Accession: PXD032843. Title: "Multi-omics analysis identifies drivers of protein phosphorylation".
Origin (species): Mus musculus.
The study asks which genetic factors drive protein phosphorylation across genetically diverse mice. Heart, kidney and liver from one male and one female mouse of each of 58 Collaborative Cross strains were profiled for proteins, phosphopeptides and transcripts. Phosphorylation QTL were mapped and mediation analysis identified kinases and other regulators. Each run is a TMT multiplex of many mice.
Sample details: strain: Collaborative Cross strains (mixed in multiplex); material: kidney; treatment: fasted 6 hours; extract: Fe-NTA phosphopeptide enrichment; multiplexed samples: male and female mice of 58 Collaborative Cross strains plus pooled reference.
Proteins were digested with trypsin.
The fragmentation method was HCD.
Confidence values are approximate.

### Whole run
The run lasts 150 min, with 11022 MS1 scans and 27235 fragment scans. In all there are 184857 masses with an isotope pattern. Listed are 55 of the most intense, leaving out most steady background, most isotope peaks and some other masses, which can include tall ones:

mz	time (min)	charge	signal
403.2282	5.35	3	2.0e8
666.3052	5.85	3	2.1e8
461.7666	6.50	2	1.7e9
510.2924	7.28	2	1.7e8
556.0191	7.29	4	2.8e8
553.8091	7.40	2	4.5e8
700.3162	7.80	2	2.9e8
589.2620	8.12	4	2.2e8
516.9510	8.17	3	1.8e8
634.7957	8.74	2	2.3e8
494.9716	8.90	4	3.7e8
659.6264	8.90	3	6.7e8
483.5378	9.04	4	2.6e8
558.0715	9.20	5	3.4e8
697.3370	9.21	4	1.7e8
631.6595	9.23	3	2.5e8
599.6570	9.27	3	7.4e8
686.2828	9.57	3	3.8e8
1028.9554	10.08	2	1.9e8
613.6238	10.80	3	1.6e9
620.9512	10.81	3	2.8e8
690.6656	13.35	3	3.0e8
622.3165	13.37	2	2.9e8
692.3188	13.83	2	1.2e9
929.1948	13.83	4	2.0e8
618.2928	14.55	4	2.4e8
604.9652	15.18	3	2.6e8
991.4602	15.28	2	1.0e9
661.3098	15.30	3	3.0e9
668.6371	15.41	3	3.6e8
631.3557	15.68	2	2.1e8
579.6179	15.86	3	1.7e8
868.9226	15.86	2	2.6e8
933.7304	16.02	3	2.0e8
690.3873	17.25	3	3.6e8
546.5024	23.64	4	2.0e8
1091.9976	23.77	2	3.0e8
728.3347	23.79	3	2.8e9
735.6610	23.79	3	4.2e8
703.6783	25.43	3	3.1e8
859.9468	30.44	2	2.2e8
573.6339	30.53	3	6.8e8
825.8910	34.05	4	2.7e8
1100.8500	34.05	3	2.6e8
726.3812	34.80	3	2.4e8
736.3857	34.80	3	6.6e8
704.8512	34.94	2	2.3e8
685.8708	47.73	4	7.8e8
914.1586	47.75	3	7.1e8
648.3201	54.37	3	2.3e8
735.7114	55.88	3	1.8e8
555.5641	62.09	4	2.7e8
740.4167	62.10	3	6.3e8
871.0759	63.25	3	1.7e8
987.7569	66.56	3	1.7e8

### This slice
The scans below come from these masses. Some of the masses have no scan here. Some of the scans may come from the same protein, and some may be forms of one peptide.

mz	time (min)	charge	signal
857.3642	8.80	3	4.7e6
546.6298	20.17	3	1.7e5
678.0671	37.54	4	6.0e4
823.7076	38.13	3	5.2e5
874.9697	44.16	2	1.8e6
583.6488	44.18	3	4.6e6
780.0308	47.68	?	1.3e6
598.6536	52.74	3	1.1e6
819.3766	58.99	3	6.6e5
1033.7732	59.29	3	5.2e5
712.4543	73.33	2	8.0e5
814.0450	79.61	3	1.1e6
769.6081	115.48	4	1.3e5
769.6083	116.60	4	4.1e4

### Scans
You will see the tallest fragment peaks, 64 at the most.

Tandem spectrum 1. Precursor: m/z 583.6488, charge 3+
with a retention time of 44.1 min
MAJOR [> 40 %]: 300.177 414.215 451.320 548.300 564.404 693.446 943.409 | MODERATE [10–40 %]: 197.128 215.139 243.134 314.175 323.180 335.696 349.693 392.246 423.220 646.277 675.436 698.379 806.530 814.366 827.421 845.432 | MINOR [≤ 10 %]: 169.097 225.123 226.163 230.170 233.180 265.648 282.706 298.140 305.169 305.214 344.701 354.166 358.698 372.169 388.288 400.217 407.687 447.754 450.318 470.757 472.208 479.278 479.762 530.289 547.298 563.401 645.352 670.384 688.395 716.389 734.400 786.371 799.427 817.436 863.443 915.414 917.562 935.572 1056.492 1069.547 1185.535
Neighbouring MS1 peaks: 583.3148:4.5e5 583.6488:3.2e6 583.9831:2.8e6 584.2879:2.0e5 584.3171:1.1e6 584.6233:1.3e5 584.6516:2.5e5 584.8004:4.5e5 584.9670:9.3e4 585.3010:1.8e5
Assigned peaks: 451.320: y(1) +K[TMTpro], 226.163: y(1)++, 564.404: y(2) +L, 282.706: y(2)++, 693.446: y(3) +E, 806.530: y(4) +L, 935.572: y(5) +E, 392.246: b(1) +[TMTpro]-S, 479.278: b(2) +S, 646.277: b(3) +S[Phospho], 814.366: b(5) +PA, 943.409: b(6) +E, 1056.492: b(7) +L, 1185.535: b(8) +E, 675.436: y(3)-H2O, 917.562: y(5)-H2O, 548.300: b(3)-H3PO4, 645.352: b(4)-H3PO4, 716.389: b(5)-H3PO4, 845.432: b(6)-H3PO4, 786.371: a(5), 915.414: a(6), 169.097: internal PA, 215.139: internal EL-CO, 225.123: internal EL-H2O, 243.134: internal EL, 298.140: internal PAE, 314.175: internal AEL, 305.214: cleaved tag
Best hit: [TMTpro]-SSS[Phospho]PAELELK[TMTpro], probability 0.95
Source protein: Ral GTPase-activating protein subunit alpha-2 (Ralgapa2, A3KGS3)

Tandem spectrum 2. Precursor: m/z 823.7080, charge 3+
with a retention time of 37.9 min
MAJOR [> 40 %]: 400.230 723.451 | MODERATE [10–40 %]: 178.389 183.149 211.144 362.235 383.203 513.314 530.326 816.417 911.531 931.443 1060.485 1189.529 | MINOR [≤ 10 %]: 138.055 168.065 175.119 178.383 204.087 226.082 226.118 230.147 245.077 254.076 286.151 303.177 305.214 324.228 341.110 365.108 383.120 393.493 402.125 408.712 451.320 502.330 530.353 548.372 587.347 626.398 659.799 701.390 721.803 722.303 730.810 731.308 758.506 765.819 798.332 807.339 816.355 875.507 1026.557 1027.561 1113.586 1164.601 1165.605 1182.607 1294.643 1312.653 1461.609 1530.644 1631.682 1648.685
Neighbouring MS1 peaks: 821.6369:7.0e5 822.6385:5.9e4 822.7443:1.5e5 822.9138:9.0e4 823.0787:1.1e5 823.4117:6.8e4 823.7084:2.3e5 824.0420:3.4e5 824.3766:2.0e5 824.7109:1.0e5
Assigned peaks: 175.119: y(1) +R, 303.177: y(3) +GA, 400.230: y(4) +P, 513.314: y(5) +L, 626.398: y(6) +L, 723.451: y(7) +P, 911.531: y(9) +ST, 1026.557: y(10) +D, 1113.586: y(11) +S, 362.235: b(1) +[TMTpro]-G, 530.326: b(3) +PA, 587.347: b(4) +G, 701.390: b(5) +N, 816.417: b(6) +D, 931.443: b(7) +D, 1060.485: b(8) +E, 1189.529: b(9) +E, 286.151: y(3)-NH3, 383.203: y(4)-NH3, 1182.607: y(12)-H3PO4, 1648.685: b(14)-H3PO4, 502.330: a(3), 183.149: internal PL-CO, 211.144: internal PL, 226.118: internal PAG, 245.077: internal DE, 324.228: internal PLL, 402.125: internal GNDD, 305.214: cleaved tag, 1027.561: y(10) iso1
Best hit: [TMTpro]-GPAGNDDEES[Phospho]SDSTPLLPGAR, probability 0.70; or [TMTpro]-GPAGNDDEESS[Phospho]DSTPLLPGAR, probability 0.30
The doubt is over which residue is modified.
Source protein: Sialin (Slc17a5, Q8BN82)

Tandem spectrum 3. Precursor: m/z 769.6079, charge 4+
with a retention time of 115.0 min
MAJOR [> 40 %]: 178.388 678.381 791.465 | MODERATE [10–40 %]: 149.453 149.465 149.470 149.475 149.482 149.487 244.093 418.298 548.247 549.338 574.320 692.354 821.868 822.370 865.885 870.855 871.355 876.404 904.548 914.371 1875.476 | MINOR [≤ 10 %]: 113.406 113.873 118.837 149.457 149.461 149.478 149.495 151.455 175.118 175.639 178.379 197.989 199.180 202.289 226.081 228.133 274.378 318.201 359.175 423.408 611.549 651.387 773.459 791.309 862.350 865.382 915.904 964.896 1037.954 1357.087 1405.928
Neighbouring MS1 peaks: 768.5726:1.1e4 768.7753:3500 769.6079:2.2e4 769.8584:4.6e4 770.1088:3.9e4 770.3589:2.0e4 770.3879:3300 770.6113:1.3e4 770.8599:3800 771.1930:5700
Assigned peaks: 175.118: y(1) +R, 692.354: y(5), 870.855: y(14)++, 914.371: y(15)++ +S, 964.896: y(16)++ +T, 418.298: b(1) +[TMTpro]-L, 549.338: b(2) +M, 678.381: b(3) +E, 791.465: b(4) +L, 904.548: b(5) +L, 876.404: y(7)-H3PO4, 821.868: y(14)-H3PO4++, 862.350: y(14)-NH3++, 865.382: y(15)-H3PO4++, 915.904: y(16)-H3PO4++, 773.459: b(4)-H2O, 226.081: internal NE-H2O, 228.133: internal LN, 244.093: internal NE, 865.885: y(15)-H3PO4++ iso1, 871.355: y(14)++ iso1
Best hit: [TMTpro]-LMELLNETSPSSQETHDS[Phospho]PFC[Carbamidomethyl]LR, probability 0.95
Source protein: DEP domain-containing mTOR-interacting protein (Deptor, Q570Y9)

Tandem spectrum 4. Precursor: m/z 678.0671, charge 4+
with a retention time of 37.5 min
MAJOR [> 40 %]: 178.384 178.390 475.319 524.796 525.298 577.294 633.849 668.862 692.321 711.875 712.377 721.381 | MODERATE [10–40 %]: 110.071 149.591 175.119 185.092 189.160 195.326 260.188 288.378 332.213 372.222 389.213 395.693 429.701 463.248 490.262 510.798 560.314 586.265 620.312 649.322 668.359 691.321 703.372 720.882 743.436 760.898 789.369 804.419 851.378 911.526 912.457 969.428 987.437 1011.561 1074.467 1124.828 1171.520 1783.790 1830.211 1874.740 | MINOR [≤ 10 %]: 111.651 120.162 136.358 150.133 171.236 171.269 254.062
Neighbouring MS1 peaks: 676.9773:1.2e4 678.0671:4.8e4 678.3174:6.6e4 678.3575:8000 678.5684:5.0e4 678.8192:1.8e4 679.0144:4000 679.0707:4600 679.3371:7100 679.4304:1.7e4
Assigned peaks: 175.119: y(1) +R, 389.213: y(3) +VD, 490.262: y(4) +T, 577.294: y(5) +S, 692.321: y(6) +D, 789.369: y(7) +P, 475.319: b(2) +[TMTpro]-GL, 743.436: b(5) +PNG, 911.526: b(7) +PA, 524.796: b(8)++ +H, 560.314: b(9)++ +A, 633.849: b(10)++ +F, 720.882: b(12)++ +SS, 429.701: y(8)-H3PO4++, 987.437: y(9)-H3PO4, 1074.467: y(10)-H3PO4, 1171.520: y(11)-H3PO4, 586.265: y(11)-H3PO4++, 668.359: b(11)-H2O++, 711.875: b(12)-H2O++, 760.898: b(13)-NH3++, 185.092: internal SP, 110.071: imm H, 525.298: b(8)++ iso1, 712.377: b(12)-H2O++ iso1, 721.381: b(12)++ iso1
Best hit: [TMTpro]-GLPNGPAHAFSSPSES[Phospho]PDSTVDR, probability 0.98
Source protein: Ankyrin repeat domain 50 (Ankrd50, F7BE84)

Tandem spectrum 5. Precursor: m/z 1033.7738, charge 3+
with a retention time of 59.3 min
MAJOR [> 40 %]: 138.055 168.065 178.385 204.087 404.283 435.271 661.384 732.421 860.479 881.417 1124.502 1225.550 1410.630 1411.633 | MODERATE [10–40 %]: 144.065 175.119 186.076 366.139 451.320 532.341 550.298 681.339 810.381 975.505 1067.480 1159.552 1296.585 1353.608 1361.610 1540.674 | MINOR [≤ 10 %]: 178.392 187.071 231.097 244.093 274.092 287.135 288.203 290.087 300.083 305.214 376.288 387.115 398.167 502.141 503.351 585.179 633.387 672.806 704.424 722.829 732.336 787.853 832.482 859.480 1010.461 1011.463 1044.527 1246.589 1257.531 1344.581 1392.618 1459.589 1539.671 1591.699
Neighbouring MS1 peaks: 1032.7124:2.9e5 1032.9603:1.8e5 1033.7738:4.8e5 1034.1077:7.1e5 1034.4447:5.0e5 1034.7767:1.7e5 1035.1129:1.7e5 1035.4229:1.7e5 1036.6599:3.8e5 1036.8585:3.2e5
Assigned peaks: 175.119: y(1) +R, 288.203: y(2) +L, 435.271: y(3) +F, 550.298: y(4) +D, 681.339: y(5) +M, 810.381: y(6) +E, 881.417: y(7) +A, 1010.461: y(8) +E, 1067.480: y(9) +G, 1124.502: y(10) +G, 1225.550: y(11) +T, 1296.585: y(12) +A, 1353.608: y(13) +G, 1410.630: y(14) +G, 1539.671: y(15) +E, 404.283: b(1) +[TMTpro]-V, 532.341: b(2) +Q, 661.384: b(3) +E, 732.421: b(4) +A, 860.479: b(5) +Q, 975.505: b(6) +D, 1257.531: b(8) +S[Phospho]D, 1459.589: b(10) +SD, 1392.618: y(14)-H2O, 1044.527: b(7)-H3PO4, 1159.552: b(8)-H3PO4, 1246.589: b(9)-H3PO4, 1361.610: b(10)-H3PO4, 1591.699: b(12)-H3PO4, 376.288: a(1), 633.387: a(3), 704.424: a(4), 832.482: a(5), 187.071: internal EG, 231.097: internal TE, 244.093: internal QD, 287.135: internal GGAT, 305.214: cleaved tag, 1011.463: y(8) iso1, 1411.633: y(14) iso1, 1540.674: y(15) iso1
Best hit: [TMTpro]-VQEAQDS[Phospho]DSDTEGGATGGEAEMDFLR, probability 0.75; or [TMTpro]-VQEAQDSDS[Phospho]DTEGGATGGEAEMDFLR, probability 0.20
The doubt is over which residue is modified.
Source protein: NAD-dependent protein deacetylase sirtuin-2 (Sirt2, Q8VDQ8)

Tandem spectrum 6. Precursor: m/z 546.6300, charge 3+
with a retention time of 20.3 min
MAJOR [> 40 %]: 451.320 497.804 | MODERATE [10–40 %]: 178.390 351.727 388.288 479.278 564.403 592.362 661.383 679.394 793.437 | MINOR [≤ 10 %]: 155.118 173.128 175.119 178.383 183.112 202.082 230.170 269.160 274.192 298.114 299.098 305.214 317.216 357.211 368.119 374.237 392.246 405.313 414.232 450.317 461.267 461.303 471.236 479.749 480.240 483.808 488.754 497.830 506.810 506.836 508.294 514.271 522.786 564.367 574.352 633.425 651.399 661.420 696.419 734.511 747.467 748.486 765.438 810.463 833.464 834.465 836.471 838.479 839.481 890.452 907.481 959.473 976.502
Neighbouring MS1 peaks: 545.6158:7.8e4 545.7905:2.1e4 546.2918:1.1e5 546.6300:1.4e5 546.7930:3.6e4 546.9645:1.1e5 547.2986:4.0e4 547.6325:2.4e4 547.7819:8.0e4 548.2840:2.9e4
Assigned peaks: 451.320: y(1) +K[TMTpro], 564.403: y(2) +L, 392.246: b(1) +[TMTpro]-S, 479.278: b(2) +S, 592.362: b(3) +L, 679.394: b(4) +S, 793.437: b(5) +N, 907.481: b(6) +N, 274.192: y(2)-NH3++, 633.425: y(3)-H3PO4, 317.216: y(3)-H3PO4++, 747.467: y(4)-H3PO4, 374.237: y(4)-H3PO4++, 461.267: b(2)-H2O, 574.352: b(3)-H2O, 661.383: b(4)-H2O, 890.452: b(6)-NH3, 976.502: b(7)-H3PO4, 564.367: a(3), 651.399: a(4), 765.438: a(5), 202.082: internal SN, 305.214: cleaved tag
Best hit: [TMTpro]-SSLSNNS[Phospho]LK[TMTpro], probability 0.99
Source protein: Ankyrin repeat domain 50 (Ankrd50, F7BE84)

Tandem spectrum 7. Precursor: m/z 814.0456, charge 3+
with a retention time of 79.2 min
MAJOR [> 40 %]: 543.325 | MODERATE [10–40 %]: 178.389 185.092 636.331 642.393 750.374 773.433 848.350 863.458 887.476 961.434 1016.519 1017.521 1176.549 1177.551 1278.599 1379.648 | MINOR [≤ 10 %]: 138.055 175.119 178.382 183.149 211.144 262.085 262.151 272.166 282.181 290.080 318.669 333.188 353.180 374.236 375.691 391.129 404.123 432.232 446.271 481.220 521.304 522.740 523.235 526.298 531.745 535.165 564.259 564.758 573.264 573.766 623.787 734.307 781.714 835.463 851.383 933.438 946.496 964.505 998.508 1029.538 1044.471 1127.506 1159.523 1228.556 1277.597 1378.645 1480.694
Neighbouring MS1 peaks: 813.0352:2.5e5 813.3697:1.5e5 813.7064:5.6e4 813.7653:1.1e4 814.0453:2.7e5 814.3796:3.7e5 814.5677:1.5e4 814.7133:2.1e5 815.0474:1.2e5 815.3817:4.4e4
Assigned peaks: 175.119: y(1) +R, 262.151: y(2) +S, 333.188: y(3) +A, 446.271: y(4) +L, 543.325: y(5) +P, 272.166: y(5)++, 642.393: y(6) +V, 773.433: y(7) +M, 887.476: y(8) +N, 1016.519: y(9) +E, 1176.549: y(10) +C[Carbamidomethyl], 1277.597: y(11) +T, 1378.645: y(12) +T, 734.307: b(3) +[TMTpro]-S[Phospho]FD, 848.350: b(4) +N, 961.434: b(5) +L, 526.298: y(5)-NH3, 998.508: y(9)-H2O, 1159.523: y(10)-NH3, 521.304: b(2)-H3PO4, 636.331: b(3)-H3PO4, 750.374: b(4)-H3PO4, 863.458: b(5)-H3PO4, 964.505: b(6)-H3PO4, 1044.471: b(6)-H2O, 933.438: a(5), 183.149: internal PL-CO, 211.144: internal PL, 262.085: internal TC[Carbamidomethyl], 282.181: internal PLA, 290.080: internal C[Carbamidomethyl]E, 391.129: internal TC[Carbamidomethyl]E, 404.123: internal C[Carbamidomethyl]EN, 535.165: internal C[Carbamidomethyl]ENM, 1017.521: y(9) iso1, 1177.551: y(10) iso1, 1278.599: y(11) iso1
Best hit: [TMTpro]-S[Phospho]FDNLTTTC[Carbamidomethyl]ENMVPLASR, probability 0.99
Source protein: Phosphatidylinositol-3,5-bisphosphate 3-phosphatase MTMR3 (Mtmr3, Q8K296)

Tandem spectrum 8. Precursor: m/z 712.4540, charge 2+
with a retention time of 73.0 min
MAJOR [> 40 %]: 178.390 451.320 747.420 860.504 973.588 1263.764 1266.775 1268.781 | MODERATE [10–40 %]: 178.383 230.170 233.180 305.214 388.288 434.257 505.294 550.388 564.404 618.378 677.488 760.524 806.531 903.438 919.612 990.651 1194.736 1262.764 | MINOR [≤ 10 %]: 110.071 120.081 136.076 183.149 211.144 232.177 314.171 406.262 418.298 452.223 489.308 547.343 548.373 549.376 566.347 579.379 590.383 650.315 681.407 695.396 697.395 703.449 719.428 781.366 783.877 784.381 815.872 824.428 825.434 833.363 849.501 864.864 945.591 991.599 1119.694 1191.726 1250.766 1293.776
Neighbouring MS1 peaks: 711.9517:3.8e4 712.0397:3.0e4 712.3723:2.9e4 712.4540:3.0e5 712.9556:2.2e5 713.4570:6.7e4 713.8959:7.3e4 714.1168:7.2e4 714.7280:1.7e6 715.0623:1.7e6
Assigned peaks: 451.320: y(1) +K[TMTpro], 564.404: y(2) +L, 677.488: y(3) +L, 806.531: y(4) +E, 919.612: y(5) +L, 990.651: y(6) +A, 434.257: b(1) +[TMTpro]-E, 505.294: b(2) +A, 618.378: b(3) +L, 747.420: b(4) +E, 860.504: b(5) +L, 973.588: b(6) +L, 406.262: a(1), 590.383: a(3), 719.428: a(4), 945.591: a(6), 703.449: prec-H2O++, 314.171: internal ALE, 305.214: cleaved tag
Best hit: [TMTpro]-EALELLK[TMTpro], probability 0.85
Source protein: Alpha-enolase (Eno1, P17182) (or a close relative)

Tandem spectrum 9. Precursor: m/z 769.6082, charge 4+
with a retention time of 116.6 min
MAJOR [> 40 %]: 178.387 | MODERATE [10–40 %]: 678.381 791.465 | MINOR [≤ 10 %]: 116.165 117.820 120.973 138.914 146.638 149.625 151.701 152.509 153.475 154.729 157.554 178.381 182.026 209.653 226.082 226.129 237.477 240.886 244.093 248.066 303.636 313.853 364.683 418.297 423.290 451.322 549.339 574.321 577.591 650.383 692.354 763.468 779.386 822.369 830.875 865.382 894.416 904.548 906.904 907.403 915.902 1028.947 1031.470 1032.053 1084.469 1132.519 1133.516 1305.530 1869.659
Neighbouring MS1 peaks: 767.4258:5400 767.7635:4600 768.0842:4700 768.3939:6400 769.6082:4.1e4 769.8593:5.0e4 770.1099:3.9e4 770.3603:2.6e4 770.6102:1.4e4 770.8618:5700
Same precursor as scan 3, but 2 min later. A modification may sit on another residue here, which would move the fragments between the two sites. Shared peaks include that scan's b(1), b(2), b(3), b(4), b(5) and y(5).
Assigned peaks: 692.354: y(5), 779.386: y(6) +S, 894.416: y(7) +D, 1031.470: y(8) +H, 1132.519: y(9) +T, 830.875: y(14)++, 418.297: b(1) +[TMTpro]-L, 549.339: b(2) +M, 678.381: b(3) +E, 791.465: b(4) +L, 904.548: b(5) +L, 865.382: y(15)-H3PO4++, 915.902: y(16)-H3PO4++, 650.383: a(3), 763.468: a(4), 1133.516: y(9) iso1
Best hit: [TMTpro]-LMELLNETS[Phospho]PSSQETHDSPFC[Carbamidomethyl]LR, probability 0.90
Source protein: DEP domain-containing mTOR-interacting protein (Deptor, Q570Y9)

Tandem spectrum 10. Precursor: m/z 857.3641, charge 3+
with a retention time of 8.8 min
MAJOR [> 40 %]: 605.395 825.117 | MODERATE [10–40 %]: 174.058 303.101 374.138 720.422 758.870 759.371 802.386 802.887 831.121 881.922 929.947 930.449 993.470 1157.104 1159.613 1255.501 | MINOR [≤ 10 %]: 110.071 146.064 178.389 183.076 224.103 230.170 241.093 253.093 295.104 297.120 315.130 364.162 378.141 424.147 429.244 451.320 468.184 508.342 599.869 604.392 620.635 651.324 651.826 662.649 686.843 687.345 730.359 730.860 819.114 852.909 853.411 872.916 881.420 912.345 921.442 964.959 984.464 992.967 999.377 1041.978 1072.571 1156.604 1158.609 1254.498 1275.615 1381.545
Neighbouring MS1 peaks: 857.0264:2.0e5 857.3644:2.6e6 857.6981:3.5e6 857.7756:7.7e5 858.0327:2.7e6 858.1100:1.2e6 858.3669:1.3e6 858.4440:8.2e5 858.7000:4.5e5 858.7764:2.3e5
Assigned peaks: 451.320: y(1) +K[TMTpro], 508.342: y(2) +G, 605.395: y(3) +P, 720.422: y(4) +D, 429.244: y(5)++ +H, 1072.571: y(7) +SQ, 651.324: y(9)++ +ND, 686.843: y(10)++ +A, 730.359: y(11)++ +S, 758.870: y(12)++ +G, 802.386: y(13)++ +S, 852.909: y(14)++ +T, 881.420: y(15)++ +G, 929.947: y(16)++ +P, 174.058: b(1) +[Acetyl]-M, 303.101: b(2) +E, 374.138: b(3) +A, 921.442: y(16)-NH3++, 992.967: y(18)-H3PO4++, 146.064: a(1), 253.093: internal HD, 297.120: internal EAN-H2O, 315.130: internal EAN, 468.184: internal DSQH, 110.071: imm H, 651.826: y(9)++ iso1, 687.345: y(10)++ iso1, 730.860: y(11)++ iso1, 759.371: y(12)++ iso1, 802.887: y(13)++ iso1, 853.411: y(14)++ iso1
Best hit: [Acetyl]-MEANGS[Phospho]PGTSGSANDSQHDPGK[TMTpro], probability 0.99
Source protein: RNA-binding protein Musashi homolog 2 (Msi2, Q920Q6)

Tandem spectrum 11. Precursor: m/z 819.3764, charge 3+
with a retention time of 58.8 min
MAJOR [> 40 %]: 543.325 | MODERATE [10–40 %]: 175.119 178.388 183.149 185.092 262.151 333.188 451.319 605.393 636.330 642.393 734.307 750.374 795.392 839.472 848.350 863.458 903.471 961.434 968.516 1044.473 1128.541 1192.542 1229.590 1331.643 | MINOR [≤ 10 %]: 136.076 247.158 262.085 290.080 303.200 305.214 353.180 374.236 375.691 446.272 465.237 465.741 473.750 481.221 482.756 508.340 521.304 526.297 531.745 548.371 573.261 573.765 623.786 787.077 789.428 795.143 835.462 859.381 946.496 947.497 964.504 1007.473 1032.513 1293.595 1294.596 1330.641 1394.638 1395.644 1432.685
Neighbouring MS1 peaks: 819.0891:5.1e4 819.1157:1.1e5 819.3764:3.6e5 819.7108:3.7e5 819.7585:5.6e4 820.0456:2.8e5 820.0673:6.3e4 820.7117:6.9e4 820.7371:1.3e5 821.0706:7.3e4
Against scan 7, this peptide measures about 15.99 Da heavier. The peaks in common include that scan's b(4), b(5), y(1), y(2), y(3), y(4), y(5) and y(6). Shifted by that mass: that scan's y(7) to 789.428, y(8) to 903.471, y(9) to 1032.513, y(10) to 1192.542, y(11) to 1293.595.
Assigned peaks: 175.119: y(1) +R, 262.151: y(2) +S, 333.188: y(3) +A, 446.272: y(4) +L, 543.325: y(5) +P, 642.393: y(6) +V, 789.428: y(7) +M[Oxidation], 903.471: y(8) +N, 1032.513: y(9) +E, 1192.542: y(10) +C[Carbamidomethyl], 1293.595: y(11) +T, 1394.638: y(12) +T, 734.307: b(3) +[TMTpro]-S[Phospho]FD, 848.350: b(4) +N, 961.434: b(5) +L, 526.297: y(5)-NH3, 839.472: y(8)-CH4SO, 968.516: y(9)-CH4SO, 1128.541: y(10)-CH4SO, 1229.590: y(11)-CH4SO, 1330.641: y(12)-CH4SO, 521.304: b(2)-H3PO4, 636.330: b(3)-H3PO4, 750.374: b(4)-H3PO4, 863.458: b(5)-H3PO4, 964.504: b(6)-H3PO4, 1044.473: b(6)-H2O, 262.085: internal TC[Carbamidomethyl], 290.080: internal C[Carbamidomethyl]E, 305.214: cleaved tag, 1294.596: y(11) iso1, 1331.643: y(12)-CH4SO iso1, 1395.644: y(12) iso1
Best hit: [TMTpro]-S[Phospho]FDNLTTTC[Carbamidomethyl]ENM[Oxidation]VPLASR, probability 0.99
Source protein: Phosphatidylinositol-3,5-bisphosphate 3-phosphatase MTMR3 (Mtmr3, Q8K296)

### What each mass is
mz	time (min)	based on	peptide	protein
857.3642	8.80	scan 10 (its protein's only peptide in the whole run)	[Acetyl]-MEANGS[Phospho]PGTSGSANDSQHDPGK[TMTpro]	Msi2 (rests on one peptide)
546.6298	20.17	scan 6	[TMTpro]-SSLSNNS[Phospho]LK[TMTpro]	Ankrd50
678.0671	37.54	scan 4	[TMTpro]-GLPNGPAHAFSSPSES[Phospho]PDSTVDR	Ankrd50
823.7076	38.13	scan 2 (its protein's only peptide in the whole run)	[TMTpro]-GPAGNDDEES[Phospho]SDSTPLLPGAR (site uncertain)	Slc17a5 (rests on one peptide)
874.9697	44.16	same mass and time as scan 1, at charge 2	[TMTpro]-SSS[Phospho]PAELELK[TMTpro]	Ralgapa2
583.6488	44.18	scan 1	[TMTpro]-SSS[Phospho]PAELELK[TMTpro]	Ralgapa2
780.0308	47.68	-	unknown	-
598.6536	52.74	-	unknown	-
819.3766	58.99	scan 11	[TMTpro]-S[Phospho]FDNLTTTC[Carbamidomethyl]ENM[Oxidation]VPLASR	Mtmr3
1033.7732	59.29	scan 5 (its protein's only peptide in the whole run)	[TMTpro]-VQEAQDS[Phospho]DSDTEGGATGGEAEMDFLR (site uncertain)	Sirt2 (rests on one peptide)
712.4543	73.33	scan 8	[TMTpro]-EALELLK[TMTpro]	Eno1 (or a close relative)
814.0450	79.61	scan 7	[TMTpro]-S[Phospho]FDNLTTTC[Carbamidomethyl]ENMVPLASR	Mtmr3
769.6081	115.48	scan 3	[TMTpro]-LMELLNETSPSSQETHDS[Phospho]PFC[Carbamidomethyl]LR	Deptor
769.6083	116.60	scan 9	[TMTpro]-LMELLNETS[Phospho]PSSQETHDSPFC[Carbamidomethyl]LR	Deptor

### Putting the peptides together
- Scans 4 and 6: 2 peptides of Ankyrin repeat domain 50 (Ankrd50, F7BE84). These scans cover residues 1115-1137 and 1140-1148 of its 1390 residues.